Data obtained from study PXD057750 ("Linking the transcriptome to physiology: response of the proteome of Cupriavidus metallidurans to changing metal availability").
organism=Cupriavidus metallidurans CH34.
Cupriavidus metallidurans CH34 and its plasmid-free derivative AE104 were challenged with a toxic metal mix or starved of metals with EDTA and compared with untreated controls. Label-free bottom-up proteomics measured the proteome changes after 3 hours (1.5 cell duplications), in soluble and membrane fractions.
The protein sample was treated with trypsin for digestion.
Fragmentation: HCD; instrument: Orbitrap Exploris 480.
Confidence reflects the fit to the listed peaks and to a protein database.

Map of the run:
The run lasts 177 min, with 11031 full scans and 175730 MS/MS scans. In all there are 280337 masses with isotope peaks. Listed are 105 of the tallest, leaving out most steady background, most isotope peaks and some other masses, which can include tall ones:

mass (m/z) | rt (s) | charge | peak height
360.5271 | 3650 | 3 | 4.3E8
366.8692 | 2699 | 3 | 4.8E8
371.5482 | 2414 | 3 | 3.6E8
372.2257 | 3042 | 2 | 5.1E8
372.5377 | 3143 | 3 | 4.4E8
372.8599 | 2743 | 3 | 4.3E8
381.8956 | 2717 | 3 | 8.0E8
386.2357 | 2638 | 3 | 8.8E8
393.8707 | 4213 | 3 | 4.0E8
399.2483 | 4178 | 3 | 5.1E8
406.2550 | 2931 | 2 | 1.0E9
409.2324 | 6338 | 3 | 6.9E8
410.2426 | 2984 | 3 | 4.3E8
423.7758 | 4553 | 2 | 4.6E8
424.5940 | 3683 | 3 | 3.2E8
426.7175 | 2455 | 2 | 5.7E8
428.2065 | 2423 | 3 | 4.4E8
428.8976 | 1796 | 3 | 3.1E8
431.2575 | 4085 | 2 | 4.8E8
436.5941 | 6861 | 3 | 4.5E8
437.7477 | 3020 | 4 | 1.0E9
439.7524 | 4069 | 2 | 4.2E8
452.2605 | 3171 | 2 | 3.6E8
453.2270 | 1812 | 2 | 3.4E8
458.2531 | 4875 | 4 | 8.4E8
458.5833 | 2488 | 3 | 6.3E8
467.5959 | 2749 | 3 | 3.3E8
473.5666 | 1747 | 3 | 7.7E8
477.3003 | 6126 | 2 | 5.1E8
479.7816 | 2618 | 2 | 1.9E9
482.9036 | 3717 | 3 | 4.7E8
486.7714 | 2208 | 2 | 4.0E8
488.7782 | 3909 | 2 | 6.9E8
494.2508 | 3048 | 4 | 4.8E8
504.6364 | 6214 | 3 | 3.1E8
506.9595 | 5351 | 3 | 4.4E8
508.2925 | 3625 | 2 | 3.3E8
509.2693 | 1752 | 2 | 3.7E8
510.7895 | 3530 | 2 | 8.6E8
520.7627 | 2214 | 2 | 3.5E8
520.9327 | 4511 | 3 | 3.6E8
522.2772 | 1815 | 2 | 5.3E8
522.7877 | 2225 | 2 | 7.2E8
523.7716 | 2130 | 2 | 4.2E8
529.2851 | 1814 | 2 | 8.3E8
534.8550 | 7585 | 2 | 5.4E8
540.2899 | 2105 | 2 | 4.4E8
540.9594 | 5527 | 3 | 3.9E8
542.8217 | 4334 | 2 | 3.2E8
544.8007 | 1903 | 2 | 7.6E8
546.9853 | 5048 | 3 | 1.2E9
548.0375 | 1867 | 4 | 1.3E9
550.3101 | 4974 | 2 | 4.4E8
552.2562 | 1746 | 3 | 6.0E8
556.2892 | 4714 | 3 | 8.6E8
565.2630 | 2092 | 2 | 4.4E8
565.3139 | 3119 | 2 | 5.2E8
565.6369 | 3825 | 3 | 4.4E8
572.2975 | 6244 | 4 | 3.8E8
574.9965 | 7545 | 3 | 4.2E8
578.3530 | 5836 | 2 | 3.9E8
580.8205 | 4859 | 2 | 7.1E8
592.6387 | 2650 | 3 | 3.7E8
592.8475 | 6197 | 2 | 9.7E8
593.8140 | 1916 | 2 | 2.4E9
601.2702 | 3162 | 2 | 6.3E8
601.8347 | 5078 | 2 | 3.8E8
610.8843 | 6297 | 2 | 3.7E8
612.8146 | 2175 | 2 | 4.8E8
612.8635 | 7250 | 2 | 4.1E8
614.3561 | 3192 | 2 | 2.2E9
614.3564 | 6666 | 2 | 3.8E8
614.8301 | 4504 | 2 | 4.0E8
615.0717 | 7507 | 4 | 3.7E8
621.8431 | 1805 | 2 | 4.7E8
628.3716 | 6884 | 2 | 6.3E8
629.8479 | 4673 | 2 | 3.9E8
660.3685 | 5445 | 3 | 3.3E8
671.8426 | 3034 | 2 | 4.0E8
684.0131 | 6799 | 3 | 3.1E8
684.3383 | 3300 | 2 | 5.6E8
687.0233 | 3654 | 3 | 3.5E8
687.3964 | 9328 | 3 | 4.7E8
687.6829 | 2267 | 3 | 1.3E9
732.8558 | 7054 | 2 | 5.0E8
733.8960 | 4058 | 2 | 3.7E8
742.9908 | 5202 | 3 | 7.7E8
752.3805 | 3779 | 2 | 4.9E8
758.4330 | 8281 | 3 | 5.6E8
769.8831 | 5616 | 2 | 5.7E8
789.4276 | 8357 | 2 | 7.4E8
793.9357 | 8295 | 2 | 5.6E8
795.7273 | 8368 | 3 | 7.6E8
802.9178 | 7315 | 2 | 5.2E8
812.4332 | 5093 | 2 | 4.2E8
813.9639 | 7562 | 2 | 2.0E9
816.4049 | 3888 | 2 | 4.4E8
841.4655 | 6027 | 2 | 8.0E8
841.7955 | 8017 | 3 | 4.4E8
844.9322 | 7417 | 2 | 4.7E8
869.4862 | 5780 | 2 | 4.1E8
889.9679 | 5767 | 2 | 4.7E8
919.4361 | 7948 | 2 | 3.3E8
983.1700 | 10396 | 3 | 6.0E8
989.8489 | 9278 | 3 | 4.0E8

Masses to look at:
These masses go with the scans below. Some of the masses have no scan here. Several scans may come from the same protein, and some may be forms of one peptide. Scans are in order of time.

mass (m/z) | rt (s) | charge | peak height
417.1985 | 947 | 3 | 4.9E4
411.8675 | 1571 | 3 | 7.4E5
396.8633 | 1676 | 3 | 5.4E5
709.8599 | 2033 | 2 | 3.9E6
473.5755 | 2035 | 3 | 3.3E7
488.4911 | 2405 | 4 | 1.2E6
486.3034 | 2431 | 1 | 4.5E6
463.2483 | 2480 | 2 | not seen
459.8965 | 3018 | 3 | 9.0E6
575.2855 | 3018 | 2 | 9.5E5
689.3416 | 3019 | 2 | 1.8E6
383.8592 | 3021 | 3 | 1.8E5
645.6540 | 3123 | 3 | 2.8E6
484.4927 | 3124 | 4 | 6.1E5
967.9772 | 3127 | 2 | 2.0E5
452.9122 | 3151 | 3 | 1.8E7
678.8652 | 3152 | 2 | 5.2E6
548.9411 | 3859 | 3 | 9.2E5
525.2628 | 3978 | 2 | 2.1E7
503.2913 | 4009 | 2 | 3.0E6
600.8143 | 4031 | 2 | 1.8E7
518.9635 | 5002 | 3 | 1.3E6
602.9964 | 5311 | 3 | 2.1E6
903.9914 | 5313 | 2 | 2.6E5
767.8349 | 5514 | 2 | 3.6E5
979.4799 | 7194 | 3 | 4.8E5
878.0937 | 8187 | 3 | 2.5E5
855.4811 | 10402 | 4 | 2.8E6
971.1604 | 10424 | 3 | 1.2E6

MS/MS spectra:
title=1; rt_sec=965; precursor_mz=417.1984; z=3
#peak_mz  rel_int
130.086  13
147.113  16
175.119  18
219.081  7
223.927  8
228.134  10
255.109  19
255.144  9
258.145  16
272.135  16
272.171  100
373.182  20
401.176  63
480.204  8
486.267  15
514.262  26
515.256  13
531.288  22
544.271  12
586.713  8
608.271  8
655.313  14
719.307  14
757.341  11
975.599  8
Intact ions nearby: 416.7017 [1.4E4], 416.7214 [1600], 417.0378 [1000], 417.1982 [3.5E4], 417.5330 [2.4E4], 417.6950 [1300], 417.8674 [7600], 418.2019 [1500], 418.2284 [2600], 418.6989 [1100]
Annotation:
147.113	y1 +K
608.271	y5
272.135	b2 +DR
401.176	b3 +E
514.262	b4 +L
757.341	b6 +QD
130.086	y1-NH3
258.145	y2-NH3
544.271	y5-CH4SO
719.307	y6-NH3
255.109	b2-NH3
373.182	a3
486.267	a4
219.081	internal-M(ox)A
Putative peptide: DRELQDM(ox)AQK (prob. 0.99)
Protein: Periplasmic chaperone (hlpA, Q1LNE9)

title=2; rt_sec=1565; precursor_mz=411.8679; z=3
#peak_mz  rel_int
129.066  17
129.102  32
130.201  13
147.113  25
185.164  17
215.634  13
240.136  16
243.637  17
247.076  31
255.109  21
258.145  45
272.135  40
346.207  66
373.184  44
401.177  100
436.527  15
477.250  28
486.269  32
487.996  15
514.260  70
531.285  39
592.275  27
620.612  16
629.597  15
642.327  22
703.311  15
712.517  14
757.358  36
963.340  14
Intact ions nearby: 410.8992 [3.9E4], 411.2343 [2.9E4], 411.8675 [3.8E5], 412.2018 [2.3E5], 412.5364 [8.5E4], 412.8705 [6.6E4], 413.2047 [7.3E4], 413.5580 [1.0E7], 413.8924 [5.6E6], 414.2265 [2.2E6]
Against scan 1, the neutral mass is about 15.99 Da lighter. Shared peaks include that scan's b2, b3, b4, b6 and y1. Moved by the same mass: scan 1's y5 to 592.275.
Annotation:
147.113	y1 +K
346.207	y3 +AQ
477.250	y4 +M
592.275	y5 +D
272.135	b2 +DR
401.177	b3 +E
514.260	b4 +L
642.327	b5 +Q
757.358	b6 +D
129.102	y1-H2O
258.145	y2-NH3
703.311	y6-NH3
255.109	b2-NH3
373.184	a3
486.269	a4
247.076	internal-DM
Putative peptide: DRELQDMAQK (prob. 0.99)
Protein: Periplasmic chaperone (hlpA, Q1LNE9)

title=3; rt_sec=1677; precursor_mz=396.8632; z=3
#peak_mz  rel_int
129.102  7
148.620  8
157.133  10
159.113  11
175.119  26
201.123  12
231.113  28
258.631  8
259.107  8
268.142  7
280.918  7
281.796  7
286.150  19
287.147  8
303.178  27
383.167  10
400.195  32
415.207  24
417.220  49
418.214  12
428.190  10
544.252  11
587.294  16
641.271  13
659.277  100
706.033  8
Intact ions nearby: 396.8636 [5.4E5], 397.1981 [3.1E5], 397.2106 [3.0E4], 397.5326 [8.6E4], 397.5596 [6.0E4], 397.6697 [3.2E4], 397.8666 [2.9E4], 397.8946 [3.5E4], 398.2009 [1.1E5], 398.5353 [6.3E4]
Annotation:
175.119	y1 +R
303.178	y2 +Q
417.220	y3 +N
259.107	b2 +(pyro)-EF
415.207	b3 +R
544.252	b4 +E
659.277	b5 +D
286.150	y2-NH3
400.195	y3-NH3
641.271	b5-H2O
231.113	a2
Putative peptide: (pyro)-EFREDLNQR (prob. 0.70); alternatively none of these (prob. 0.30)
Protein: Periplasmic chaperone (hlpA, Q1LNE9), if the peptide is right

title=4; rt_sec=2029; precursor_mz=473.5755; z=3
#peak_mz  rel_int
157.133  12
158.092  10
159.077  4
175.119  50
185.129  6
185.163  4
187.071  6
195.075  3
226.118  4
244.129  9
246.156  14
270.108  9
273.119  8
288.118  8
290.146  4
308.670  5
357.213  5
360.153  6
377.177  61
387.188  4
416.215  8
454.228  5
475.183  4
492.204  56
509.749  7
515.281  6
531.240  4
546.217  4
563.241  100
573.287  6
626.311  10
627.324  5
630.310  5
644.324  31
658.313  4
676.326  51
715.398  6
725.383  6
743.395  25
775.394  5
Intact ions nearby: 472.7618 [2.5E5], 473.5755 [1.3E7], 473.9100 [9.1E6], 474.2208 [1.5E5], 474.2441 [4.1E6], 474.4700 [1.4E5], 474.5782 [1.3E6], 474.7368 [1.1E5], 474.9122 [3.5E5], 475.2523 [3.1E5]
Annotation:
175.119	y1 +R
290.146	y2 +D
377.177	y3 +S
492.204	y4 +D
563.241	y5 +A
676.326	y6 +L
775.394	y7 +V
357.213	b3 +LDK
573.287	b5 +DT
644.324	b6 +A
743.395	b7 +V
158.092	y1-NH3
273.119	y2-NH3
360.153	y3-NH3
546.217	y5-NH3
658.313	y6-H2O
454.228	b4-H2O
626.311	b6-H2O
725.383	b7-H2O
715.398	a7
157.133	internal-LA-CO
159.077	internal-AD-CO
185.129	internal-LA
187.071	internal-AD
244.129	internal-DK
270.108	internal-DTA-H2O
288.118	internal-DTA
387.188	internal-DTAV
416.215	internal-KDTA
Putative peptide: LDKDTAVLADSDR (prob. 0.99)
Protein: Periplasmic chaperone (hlpA, Q1LNE9)

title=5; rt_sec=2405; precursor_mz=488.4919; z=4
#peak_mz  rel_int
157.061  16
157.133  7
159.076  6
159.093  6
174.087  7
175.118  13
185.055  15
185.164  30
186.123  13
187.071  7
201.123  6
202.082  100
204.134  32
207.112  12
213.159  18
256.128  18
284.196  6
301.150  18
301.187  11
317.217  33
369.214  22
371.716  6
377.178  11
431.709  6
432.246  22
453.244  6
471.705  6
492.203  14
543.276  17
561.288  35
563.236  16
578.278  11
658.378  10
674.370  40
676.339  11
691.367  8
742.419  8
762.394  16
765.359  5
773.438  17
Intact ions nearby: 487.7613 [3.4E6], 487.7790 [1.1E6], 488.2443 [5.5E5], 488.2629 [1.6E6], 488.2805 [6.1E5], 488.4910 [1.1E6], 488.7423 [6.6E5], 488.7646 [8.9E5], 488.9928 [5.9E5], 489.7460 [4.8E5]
Compared with scan 4, the neutral mass is about 532.23 Da heavier. Shared peaks include that scan's y1, y3, y4 and y5.
Annotation:
175.118	y1 +R
377.178	y3 +SD
492.203	y4 +D
563.236	y5 +A
Putative peptide: AM(ox)ADKLDKDTAVLADSDR (prob. 0.90)
Protein: Periplasmic chaperone (hlpA, Q1LNE9)

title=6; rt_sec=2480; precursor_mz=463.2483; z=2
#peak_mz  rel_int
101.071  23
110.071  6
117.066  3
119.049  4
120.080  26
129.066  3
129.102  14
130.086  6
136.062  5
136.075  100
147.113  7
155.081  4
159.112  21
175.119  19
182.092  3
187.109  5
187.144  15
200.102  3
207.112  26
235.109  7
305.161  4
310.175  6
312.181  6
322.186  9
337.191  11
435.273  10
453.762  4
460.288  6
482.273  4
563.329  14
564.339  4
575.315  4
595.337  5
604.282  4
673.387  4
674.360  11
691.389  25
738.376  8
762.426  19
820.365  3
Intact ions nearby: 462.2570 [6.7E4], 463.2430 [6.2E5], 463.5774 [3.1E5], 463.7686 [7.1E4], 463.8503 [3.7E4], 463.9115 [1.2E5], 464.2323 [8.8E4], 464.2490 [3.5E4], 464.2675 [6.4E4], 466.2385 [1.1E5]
Annotation:
175.119	y1 +R
322.186	y2 +F
435.273	y3 +I
563.329	y4 +Q
691.389	y5 +Q
762.426	y6 +A
235.109	b2 +YA
305.161	y2-NH3
674.360	y5-NH3
207.112	a2
200.102	internal-AQ
101.071	immonium Q
120.080	immonium F
136.075	immonium Y
Putative peptide: YAQQIFR (prob. 0.99)
Protein: Acetoacetyl-CoA synthetase (acsA, Q1LJV4)

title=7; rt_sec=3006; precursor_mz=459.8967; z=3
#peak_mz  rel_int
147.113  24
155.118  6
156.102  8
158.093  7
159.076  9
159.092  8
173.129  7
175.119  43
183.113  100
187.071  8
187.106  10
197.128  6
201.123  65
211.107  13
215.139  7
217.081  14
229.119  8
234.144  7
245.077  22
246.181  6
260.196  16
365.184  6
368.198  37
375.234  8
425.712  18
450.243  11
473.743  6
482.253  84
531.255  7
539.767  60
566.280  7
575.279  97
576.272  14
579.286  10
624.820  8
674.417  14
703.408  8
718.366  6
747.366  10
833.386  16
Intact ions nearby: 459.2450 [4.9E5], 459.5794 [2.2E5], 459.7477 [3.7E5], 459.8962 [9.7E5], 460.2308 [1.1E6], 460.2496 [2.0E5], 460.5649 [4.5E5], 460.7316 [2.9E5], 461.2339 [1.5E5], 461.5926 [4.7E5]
Annotation:
175.119	y1 +R
450.243	y3 +FQ
579.286	y4 +E
368.198	y5++ +R
425.712	y6++ +D
482.253	y7++ +L
539.767	y8++ +D
575.279	y9++ +A
624.820	y10++ +V
229.119	b2 +EV
158.093	y1-NH3
718.366	y5-NH3
833.386	y6-NH3
473.743	y7-NH3++
531.255	y8-NH3++
566.280	y9-H2O++
211.107	b2-H2O
201.123	a2
159.076	internal-AD-CO
187.071	internal-AD
Putative peptide: EVADLDREFQR (prob. 0.99)
Protein: Periplasmic chaperone (hlpA, Q1LNE9)

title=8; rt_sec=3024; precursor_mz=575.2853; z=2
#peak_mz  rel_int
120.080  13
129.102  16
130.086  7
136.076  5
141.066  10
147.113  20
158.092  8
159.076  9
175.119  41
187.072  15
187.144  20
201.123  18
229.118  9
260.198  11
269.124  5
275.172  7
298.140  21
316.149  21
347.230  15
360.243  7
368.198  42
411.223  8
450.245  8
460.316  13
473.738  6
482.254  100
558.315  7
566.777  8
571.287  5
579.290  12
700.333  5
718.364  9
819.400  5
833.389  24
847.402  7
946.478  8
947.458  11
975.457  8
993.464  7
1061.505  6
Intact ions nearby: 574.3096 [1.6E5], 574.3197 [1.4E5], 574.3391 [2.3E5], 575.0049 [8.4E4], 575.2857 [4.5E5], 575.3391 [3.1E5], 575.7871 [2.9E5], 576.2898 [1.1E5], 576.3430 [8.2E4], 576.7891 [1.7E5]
Compared with scan 7, the neutral mass is about 228.11 Da lighter. The two peak together, so the shorter may have broken off the longer in the ion source. Recurring here: that scan's y1, y3, y4, y5++ and y7++.
Annotation:
175.119	y1 +R
450.245	y3 +FQ
579.290	y4 +E
368.198	y5++ +R
482.254	y7++ +LD
187.072	b2 +AD
571.287	b5 +LDR
700.333	b6 +E
847.402	b7 +F
975.457	b8 +Q
158.092	y1-NH3
718.364	y5-NH3
833.389	y6-NH3
946.478	y7-NH3
473.738	y7-NH3++
1061.505	y8-NH3
159.076	a2
819.400	a7
947.458	a8
566.777	precursor-NH3++
201.123	internal-DL-CO
229.118	internal-DL
120.080	immonium F
Putative peptide: ADLDREFQR (prob. 0.99)
Protein: Periplasmic chaperone (hlpA, Q1LNE9)

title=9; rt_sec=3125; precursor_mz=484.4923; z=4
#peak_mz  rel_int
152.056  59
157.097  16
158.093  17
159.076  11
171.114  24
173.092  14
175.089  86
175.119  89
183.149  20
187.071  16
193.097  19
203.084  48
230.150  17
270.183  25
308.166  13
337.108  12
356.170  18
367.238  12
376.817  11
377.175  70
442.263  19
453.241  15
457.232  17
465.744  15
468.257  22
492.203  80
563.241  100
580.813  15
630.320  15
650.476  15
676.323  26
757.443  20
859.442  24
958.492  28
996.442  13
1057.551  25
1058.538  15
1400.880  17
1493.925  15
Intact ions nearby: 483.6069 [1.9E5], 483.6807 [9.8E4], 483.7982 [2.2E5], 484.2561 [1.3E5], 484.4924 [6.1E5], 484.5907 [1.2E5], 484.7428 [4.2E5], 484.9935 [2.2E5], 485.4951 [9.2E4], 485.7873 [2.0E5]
Relative to scan 5, this peptide measures about 16.00 Da lighter. Recurring here: scan 5's y1, y3, y4 and y5.
Annotation:
175.119	y1 +R
377.175	y3 +SD
492.203	y4 +D
563.241	y5 +A
676.323	y6 +L
203.084	b2 +AM
630.320	b6
158.093	y1-NH3
175.089	a2
159.076	internal-AD-CO
171.114	internal-AV
173.092	internal-TA
187.071	internal-AD
Putative peptide: AMADKLDKDTAVLADSDR (prob. 0.90)
Protein: Periplasmic chaperone (hlpA, Q1LNE9)

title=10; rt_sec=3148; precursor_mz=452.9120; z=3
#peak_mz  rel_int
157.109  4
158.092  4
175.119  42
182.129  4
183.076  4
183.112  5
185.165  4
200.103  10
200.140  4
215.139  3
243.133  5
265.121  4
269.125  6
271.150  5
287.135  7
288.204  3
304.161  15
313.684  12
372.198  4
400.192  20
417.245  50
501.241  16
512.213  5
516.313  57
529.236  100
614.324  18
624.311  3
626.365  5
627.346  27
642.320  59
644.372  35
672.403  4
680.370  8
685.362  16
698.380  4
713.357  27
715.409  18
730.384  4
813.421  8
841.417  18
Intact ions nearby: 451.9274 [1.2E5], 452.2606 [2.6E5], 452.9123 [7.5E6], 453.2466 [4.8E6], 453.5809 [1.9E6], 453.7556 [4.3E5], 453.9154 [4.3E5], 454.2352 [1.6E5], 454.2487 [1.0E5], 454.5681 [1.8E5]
Annotation:
175.119	y1 +R
304.161	y2 +E
417.245	y3 +L
516.313	y4 +V
644.372	y5 +Q
715.409	y6 +A
271.150	b2 +RN
400.192	b3 +E
529.236	b4 +E
265.121	b4++
642.320	b5 +L
713.357	b6 +A
841.417	b7 +Q
157.109	y1-H2O
158.092	y1-NH3
287.135	y2-NH3
626.365	y5-H2O
627.346	y5-NH3
313.684	y5-H2O++
698.380	y6-NH3
512.213	b4-NH3
624.311	b5-H2O
372.198	a3
501.241	a4
614.324	a5
685.362	a6
813.421	a7
200.103	internal-AQ
215.139	internal-EL-CO
243.133	internal-EL
Putative peptide: RNEELAQVLER (prob. 0.99)
Protein: Periplasmic chaperone (hlpA, Q1LNE9)

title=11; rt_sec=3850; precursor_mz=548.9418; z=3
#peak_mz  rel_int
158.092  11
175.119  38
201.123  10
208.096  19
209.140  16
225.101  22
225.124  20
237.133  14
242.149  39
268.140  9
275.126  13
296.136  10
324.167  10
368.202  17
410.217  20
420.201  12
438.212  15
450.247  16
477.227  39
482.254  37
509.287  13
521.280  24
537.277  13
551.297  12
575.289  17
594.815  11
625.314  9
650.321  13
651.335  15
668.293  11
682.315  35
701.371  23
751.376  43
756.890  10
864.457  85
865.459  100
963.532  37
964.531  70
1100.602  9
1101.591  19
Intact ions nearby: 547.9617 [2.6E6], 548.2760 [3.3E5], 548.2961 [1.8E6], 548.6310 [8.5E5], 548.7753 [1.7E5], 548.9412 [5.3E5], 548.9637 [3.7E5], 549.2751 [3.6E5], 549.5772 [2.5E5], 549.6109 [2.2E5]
Relative to scan 7, this peptide measures about 267.14 Da heavier. The peaks in common include that scan's y1, y3, y5++, y7++ and y9++.
Annotation:
175.119	y1 +R
450.247	y3 +FQ
368.202	y5++ +RE
482.254	y7++ +LD
575.289	y9++ +AD
268.140	b2 +(pyro)-QR
682.315	b6
158.092	y1-NH3
Putative peptide: (pyro)-QREVADLDREFQR (prob. 0.99)
Protein: Periplasmic chaperone (hlpA, Q1LNE9)
Probably mixed in: LQAAASHVLTEAQFR, 3+, precursor 547.96. Ions: b2 242.149, y4 521.280, y5 650.321, y6 751.376, y7 864.457

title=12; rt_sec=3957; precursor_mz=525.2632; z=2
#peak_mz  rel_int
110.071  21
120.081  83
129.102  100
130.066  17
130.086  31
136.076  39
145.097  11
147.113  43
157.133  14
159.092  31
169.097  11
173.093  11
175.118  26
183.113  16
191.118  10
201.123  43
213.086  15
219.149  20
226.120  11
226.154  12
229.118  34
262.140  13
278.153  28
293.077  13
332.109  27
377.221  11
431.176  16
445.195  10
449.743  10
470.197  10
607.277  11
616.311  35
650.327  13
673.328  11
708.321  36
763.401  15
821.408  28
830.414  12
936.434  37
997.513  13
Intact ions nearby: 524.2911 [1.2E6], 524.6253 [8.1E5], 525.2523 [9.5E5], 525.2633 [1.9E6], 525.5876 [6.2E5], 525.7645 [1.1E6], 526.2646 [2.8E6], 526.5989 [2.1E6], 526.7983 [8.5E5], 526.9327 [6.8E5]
Annotation:
147.113	y1 +K
278.153	y2 +M
377.221	y3 +V
607.277	y5 +DD
708.321	y6 +T
821.408	y7 +I
936.434	y8 +D
229.118	b2 +ID
129.102	y1-H2O
130.086	y1-NH3
201.123	a2
332.109	internal-TDD
431.176	internal-TDDV
445.195	internal-DITD
Putative peptide: IDITDDVMK (prob. 0.99)
Protein: Periplasmic chaperone (hlpA, Q1LNE9)

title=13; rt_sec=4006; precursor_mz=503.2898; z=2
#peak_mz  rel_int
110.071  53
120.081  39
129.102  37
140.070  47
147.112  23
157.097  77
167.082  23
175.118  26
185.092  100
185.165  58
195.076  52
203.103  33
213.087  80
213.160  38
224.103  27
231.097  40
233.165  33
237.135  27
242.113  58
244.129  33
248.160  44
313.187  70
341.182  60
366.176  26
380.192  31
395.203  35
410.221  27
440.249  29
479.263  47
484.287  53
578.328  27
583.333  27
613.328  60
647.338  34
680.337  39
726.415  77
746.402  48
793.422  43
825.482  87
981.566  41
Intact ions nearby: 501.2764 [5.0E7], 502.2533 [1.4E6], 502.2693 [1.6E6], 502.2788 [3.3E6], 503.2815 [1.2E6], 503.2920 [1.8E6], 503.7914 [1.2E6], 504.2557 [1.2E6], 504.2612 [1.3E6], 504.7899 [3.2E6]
Annotation:
175.118	y1 +R
395.203	y3 +GY
680.337	y6 +AVD
793.422	y7 +I
213.160	b2 +VL
185.165	a2
Putative peptide: VLIAVDGYR (prob. 0.90)
Protein: Acetoacetyl-CoA synthetase (acsA, Q1LJV4)

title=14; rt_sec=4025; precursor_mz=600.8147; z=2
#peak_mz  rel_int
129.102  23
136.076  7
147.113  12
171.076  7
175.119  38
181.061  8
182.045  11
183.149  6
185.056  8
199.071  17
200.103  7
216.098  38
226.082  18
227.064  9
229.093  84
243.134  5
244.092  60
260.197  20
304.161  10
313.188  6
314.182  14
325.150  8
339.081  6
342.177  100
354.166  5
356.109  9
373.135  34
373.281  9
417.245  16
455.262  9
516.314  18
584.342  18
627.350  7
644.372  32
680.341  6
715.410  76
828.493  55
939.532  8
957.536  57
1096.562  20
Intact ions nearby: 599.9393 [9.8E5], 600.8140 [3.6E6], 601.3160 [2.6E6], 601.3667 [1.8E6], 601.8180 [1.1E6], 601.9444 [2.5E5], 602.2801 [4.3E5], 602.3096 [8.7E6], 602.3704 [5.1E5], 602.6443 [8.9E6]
Relative to scan 10, the neutral mass is about 156.10 Da lighter. Recurring here: scan 10's y1, y2, y3, y4, y5 and y6. Moved by the same mass: that scan's b3 to 244.092 (b2 here), b4 to 373.135 (b3 here).
Annotation:
175.119	y1 +R
304.161	y2 +E
417.245	y3 +L
516.314	y4 +V
644.372	y5 +Q
715.410	y6 +A
828.493	y7 +L
957.536	y8 +E
244.092	b2 +NE
373.135	b3 +E
627.350	y5-NH3
939.532	y8-H2O
226.082	b2-H2O
227.064	b2-NH3
356.109	b3-NH3
216.098	a2
200.103	internal-AQ
243.134	internal-EL
313.188	internal-LAQ
Putative peptide: NEELAQVLER (prob. 0.99)
Protein: Periplasmic chaperone (hlpA, Q1LNE9)

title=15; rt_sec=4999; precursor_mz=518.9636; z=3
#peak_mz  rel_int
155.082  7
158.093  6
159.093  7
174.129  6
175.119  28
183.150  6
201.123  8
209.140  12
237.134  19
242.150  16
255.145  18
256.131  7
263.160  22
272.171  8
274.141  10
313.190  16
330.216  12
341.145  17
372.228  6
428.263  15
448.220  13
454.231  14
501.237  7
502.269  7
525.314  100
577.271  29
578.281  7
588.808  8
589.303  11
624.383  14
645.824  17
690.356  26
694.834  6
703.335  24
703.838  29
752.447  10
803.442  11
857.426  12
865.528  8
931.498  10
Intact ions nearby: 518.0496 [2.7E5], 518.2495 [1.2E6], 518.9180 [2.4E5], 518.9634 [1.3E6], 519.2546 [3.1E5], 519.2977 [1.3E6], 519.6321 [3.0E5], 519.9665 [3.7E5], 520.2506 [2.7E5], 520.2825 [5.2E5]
Annotation:
175.119	y1 +R
272.171	y2 +P
428.263	y4 +GV
525.314	y5 +P
263.160	y5++
624.383	y6 +V
752.447	y7 +Q
865.528	y8 +L
237.134	b2 +HV
577.271	b5 +PNE
690.356	b6 +I
803.442	b7 +L
931.498	b8 +Q
158.093	y1-NH3
255.145	y2-NH3
209.140	a2
155.082	internal-PG
242.150	internal-LQ
341.145	internal-PNE
454.231	internal-PNEI
Putative peptide: HVPNEILQVPGVPR (prob. 0.99)
Protein: Acetoacetyl-CoA synthetase (acsA, Q1LJV4)

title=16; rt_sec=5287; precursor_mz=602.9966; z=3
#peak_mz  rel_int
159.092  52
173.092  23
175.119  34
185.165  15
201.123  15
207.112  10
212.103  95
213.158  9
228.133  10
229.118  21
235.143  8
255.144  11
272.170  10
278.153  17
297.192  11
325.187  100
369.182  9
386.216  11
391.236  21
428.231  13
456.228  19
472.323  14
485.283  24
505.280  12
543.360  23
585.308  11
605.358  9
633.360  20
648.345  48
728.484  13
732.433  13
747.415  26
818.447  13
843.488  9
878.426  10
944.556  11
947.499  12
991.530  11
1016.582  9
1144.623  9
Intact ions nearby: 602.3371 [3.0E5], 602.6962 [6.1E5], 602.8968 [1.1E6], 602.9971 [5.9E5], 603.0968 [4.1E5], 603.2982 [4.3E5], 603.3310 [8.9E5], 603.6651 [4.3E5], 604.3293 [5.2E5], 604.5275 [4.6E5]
Annotation:
175.119	y1 +R
272.170	y2 +P
386.216	y3 +N
485.283	y4 +V
648.345	y5 +Y
747.415	y6 +V
818.447	y7 +A
947.499	y8 +E
633.360	b5
732.433	b6 +V
255.144	y2-NH3
369.182	y3-NH3
Putative peptide: KYDLIVQEAVYVNPR (prob. 0.99)
Protein: Periplasmic chaperone (hlpA, Q1LNE9)

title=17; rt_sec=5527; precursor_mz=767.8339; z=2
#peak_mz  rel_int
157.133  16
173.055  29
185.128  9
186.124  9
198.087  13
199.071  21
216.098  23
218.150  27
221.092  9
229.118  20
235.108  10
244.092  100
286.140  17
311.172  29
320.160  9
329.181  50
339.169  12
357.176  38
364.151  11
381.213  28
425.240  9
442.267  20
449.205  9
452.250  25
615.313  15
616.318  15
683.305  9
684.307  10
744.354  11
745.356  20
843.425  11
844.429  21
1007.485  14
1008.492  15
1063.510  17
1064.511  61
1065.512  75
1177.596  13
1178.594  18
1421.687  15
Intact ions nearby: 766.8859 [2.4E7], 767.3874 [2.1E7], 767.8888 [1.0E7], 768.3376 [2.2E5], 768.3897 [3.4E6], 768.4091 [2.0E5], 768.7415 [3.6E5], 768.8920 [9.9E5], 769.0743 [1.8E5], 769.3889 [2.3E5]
Annotation: -
Putative peptide: DSYFDTYPNAWR (prob. 0.55); alternatively none of these (prob. 0.45)
Protein: Acetoacetyl-CoA synthetase (acsA, Q1LJV4), if the peptide is right

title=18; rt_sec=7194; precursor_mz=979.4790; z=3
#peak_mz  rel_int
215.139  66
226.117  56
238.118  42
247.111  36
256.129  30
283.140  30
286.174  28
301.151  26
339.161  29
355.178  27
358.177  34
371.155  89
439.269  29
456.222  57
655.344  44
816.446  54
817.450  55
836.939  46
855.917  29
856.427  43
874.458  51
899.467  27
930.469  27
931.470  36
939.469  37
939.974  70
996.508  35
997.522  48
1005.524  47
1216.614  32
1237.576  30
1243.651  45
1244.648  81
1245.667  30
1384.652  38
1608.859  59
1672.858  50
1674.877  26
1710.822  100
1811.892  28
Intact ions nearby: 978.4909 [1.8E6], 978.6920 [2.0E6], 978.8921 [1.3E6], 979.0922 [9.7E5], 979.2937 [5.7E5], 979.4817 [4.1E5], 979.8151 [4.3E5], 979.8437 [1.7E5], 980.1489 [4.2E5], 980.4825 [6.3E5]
Annotation:
1237.576	y11
1384.652	y12 +F
1710.822	y16
855.917	y16++
1811.892	y17 +T
215.139	b2 +TL
286.174	b3 +A
Putative peptide: TLATQAGQPAWTPSAAFTESSHLAAYMK (prob. 0.60); alternatively none of these (prob. 0.40)
Protein: Acetoacetyl-CoA synthetase (acsA, Q1LJV4), if the peptide is right

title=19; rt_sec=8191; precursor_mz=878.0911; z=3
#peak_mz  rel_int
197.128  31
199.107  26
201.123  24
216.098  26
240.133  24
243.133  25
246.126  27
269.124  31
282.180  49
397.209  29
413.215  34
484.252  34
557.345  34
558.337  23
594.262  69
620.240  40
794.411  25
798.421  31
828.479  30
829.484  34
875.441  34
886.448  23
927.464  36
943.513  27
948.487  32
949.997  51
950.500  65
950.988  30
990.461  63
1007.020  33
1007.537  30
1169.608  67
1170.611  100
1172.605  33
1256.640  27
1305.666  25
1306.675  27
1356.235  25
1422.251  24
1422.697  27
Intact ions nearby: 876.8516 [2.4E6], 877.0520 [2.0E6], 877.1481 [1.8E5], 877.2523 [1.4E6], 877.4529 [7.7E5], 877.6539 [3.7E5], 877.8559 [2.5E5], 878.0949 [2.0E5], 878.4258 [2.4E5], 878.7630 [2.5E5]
Annotation:
413.215	y4
484.252	y5 +A
798.421	y8 +SQV
927.464	y9 +E
594.262	b6
875.441	b9 +PLA
990.461	b10 +D
282.180	internal-PLA
397.209	internal-PLAD
Putative peptide: HAGEAQPLADISWDTLESQVASVAH (prob. 0.90)
Protein: Acetoacetyl-CoA synthetase (acsA, Q1LJV4)

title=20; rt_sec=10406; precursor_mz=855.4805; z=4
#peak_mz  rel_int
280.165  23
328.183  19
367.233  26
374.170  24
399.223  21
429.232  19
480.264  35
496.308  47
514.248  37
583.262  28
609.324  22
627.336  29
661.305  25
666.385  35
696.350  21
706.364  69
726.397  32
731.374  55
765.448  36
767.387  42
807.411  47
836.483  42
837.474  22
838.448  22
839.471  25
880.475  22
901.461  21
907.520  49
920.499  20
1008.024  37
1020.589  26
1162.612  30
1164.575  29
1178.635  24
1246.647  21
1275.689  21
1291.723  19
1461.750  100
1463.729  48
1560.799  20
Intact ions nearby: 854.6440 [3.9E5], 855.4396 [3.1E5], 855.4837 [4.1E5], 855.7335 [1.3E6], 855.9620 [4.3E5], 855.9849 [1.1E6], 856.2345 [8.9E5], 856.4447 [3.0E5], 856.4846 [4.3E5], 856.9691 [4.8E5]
Annotation:
480.264	y4
706.364	y6 +PE
807.411	y7 +T
1164.575	y11
1461.750	y14 +PSI
731.374	y14++
1560.799	y15 +V
367.233	b4
666.385	b7 +ADL
765.448	b8 +V
836.483	b9 +A
907.520	b10 +A
1020.589	b11 +L
328.183	internal-DLV
399.223	internal-VADL
429.232	internal-TDLV
514.248	internal-PSLTD
627.336	internal-PSLTDL
Putative peptide: APVVADLVAALPSLTDLVIVPSIGSNVTPEPHAR (prob. 0.90)
Protein: Acetoacetyl-CoA synthetase (acsA, Q1LJV4)

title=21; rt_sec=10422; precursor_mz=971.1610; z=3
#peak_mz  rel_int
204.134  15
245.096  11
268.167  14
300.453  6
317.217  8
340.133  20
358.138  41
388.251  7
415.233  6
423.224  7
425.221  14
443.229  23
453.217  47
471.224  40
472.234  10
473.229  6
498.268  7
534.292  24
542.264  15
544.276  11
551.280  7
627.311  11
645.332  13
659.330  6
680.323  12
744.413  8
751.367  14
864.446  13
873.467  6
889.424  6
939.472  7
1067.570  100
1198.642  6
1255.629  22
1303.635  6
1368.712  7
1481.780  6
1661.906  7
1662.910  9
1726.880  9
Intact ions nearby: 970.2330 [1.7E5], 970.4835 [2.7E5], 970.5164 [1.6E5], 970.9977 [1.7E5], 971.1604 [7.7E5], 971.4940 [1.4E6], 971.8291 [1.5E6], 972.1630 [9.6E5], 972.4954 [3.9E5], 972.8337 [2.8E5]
Annotation:
1067.570	y10
534.292	y10++
1198.642	y11 +M
751.367	b6-H2O
864.446	b7-H2O
423.224	internal-LPDP
Putative peptide: M(ox)HISQRLVC(cam)VDTRTMTAQALPDPVR (prob. 0.55); alternatively none of these (prob. 0.45)
Protein: 4-hydroxybenzoyl CoA thioesterase (Rmet_2197, Q1LLA0), if the peptide is right

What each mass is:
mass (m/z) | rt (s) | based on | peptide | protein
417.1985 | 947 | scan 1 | DRELQDM(ox)AQK | hlpA
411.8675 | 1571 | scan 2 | DRELQDMAQK | hlpA
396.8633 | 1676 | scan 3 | (pyro)-EFREDLNQR (uncertain) | hlpA, if the peptide is right
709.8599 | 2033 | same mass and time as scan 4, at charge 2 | LDKDTAVLADSDR | hlpA
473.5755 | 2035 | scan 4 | LDKDTAVLADSDR | hlpA
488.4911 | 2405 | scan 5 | AM(ox)ADKLDKDTAVLADSDR | hlpA
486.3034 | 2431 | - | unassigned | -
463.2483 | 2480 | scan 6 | YAQQIFR | acsA
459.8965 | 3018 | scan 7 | EVADLDREFQR | hlpA
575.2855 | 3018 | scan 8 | ADLDREFQR | hlpA
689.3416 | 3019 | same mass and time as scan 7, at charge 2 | EVADLDREFQR | hlpA
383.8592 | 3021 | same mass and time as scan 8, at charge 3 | ADLDREFQR | hlpA
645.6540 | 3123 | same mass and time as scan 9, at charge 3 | AMADKLDKDTAVLADSDR | hlpA
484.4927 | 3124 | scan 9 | AMADKLDKDTAVLADSDR | hlpA
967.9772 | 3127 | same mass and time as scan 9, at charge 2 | AMADKLDKDTAVLADSDR | hlpA
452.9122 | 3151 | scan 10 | RNEELAQVLER | hlpA
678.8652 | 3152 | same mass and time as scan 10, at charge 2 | RNEELAQVLER | hlpA
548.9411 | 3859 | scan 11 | (pyro)-QREVADLDREFQR | hlpA
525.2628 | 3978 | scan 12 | IDITDDVMK | hlpA
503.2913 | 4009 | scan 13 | VLIAVDGYR | acsA
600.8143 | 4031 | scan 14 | NEELAQVLER | hlpA
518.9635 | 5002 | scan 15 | HVPNEILQVPGVPR | acsA
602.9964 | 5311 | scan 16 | KYDLIVQEAVYVNPR | hlpA
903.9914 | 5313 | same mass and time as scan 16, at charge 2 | KYDLIVQEAVYVNPR | hlpA
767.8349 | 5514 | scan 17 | DSYFDTYPNAWR (uncertain) | acsA, if the peptide is right
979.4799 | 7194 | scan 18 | TLATQAGQPAWTPSAAFTESSHLAAYMK (uncertain) | acsA, if the peptide is right
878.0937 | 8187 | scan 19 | HAGEAQPLADISWDTLESQVASVAH | acsA
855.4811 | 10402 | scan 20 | APVVADLVAALPSLTDLVIVPSIGSNVTPEPHAR | acsA
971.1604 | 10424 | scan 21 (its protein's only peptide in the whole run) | M(ox)HISQRLVC(cam)VDTRTMTAQALPDPVR (uncertain) | 4-hydroxybenzoyl CoA thioesterase (Q1LLA0), if the peptide is right (rests on one peptide)

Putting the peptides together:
- Scans 1, 2, 4, 5, 7, 8, 9, 10, 11, 12, 14 and 16: 10 peptides of Periplasmic chaperone (hlpA, Q1LNE9). These scans cover residues 64-73, 76-93, 97-109, 122-132 and 145-168 of its 177 residues. Scan 3 may belong here too.
- Scans 6, 13, 15, 19 and 20: 5 peptides of Acetoacetyl-CoA synthetase (acsA, Q1LJV4). These scans cover residues 94-100, 115-139, 199-207, 216-249 and 603-616 of its 669 residues. Scans 17 and 18 may belong here too.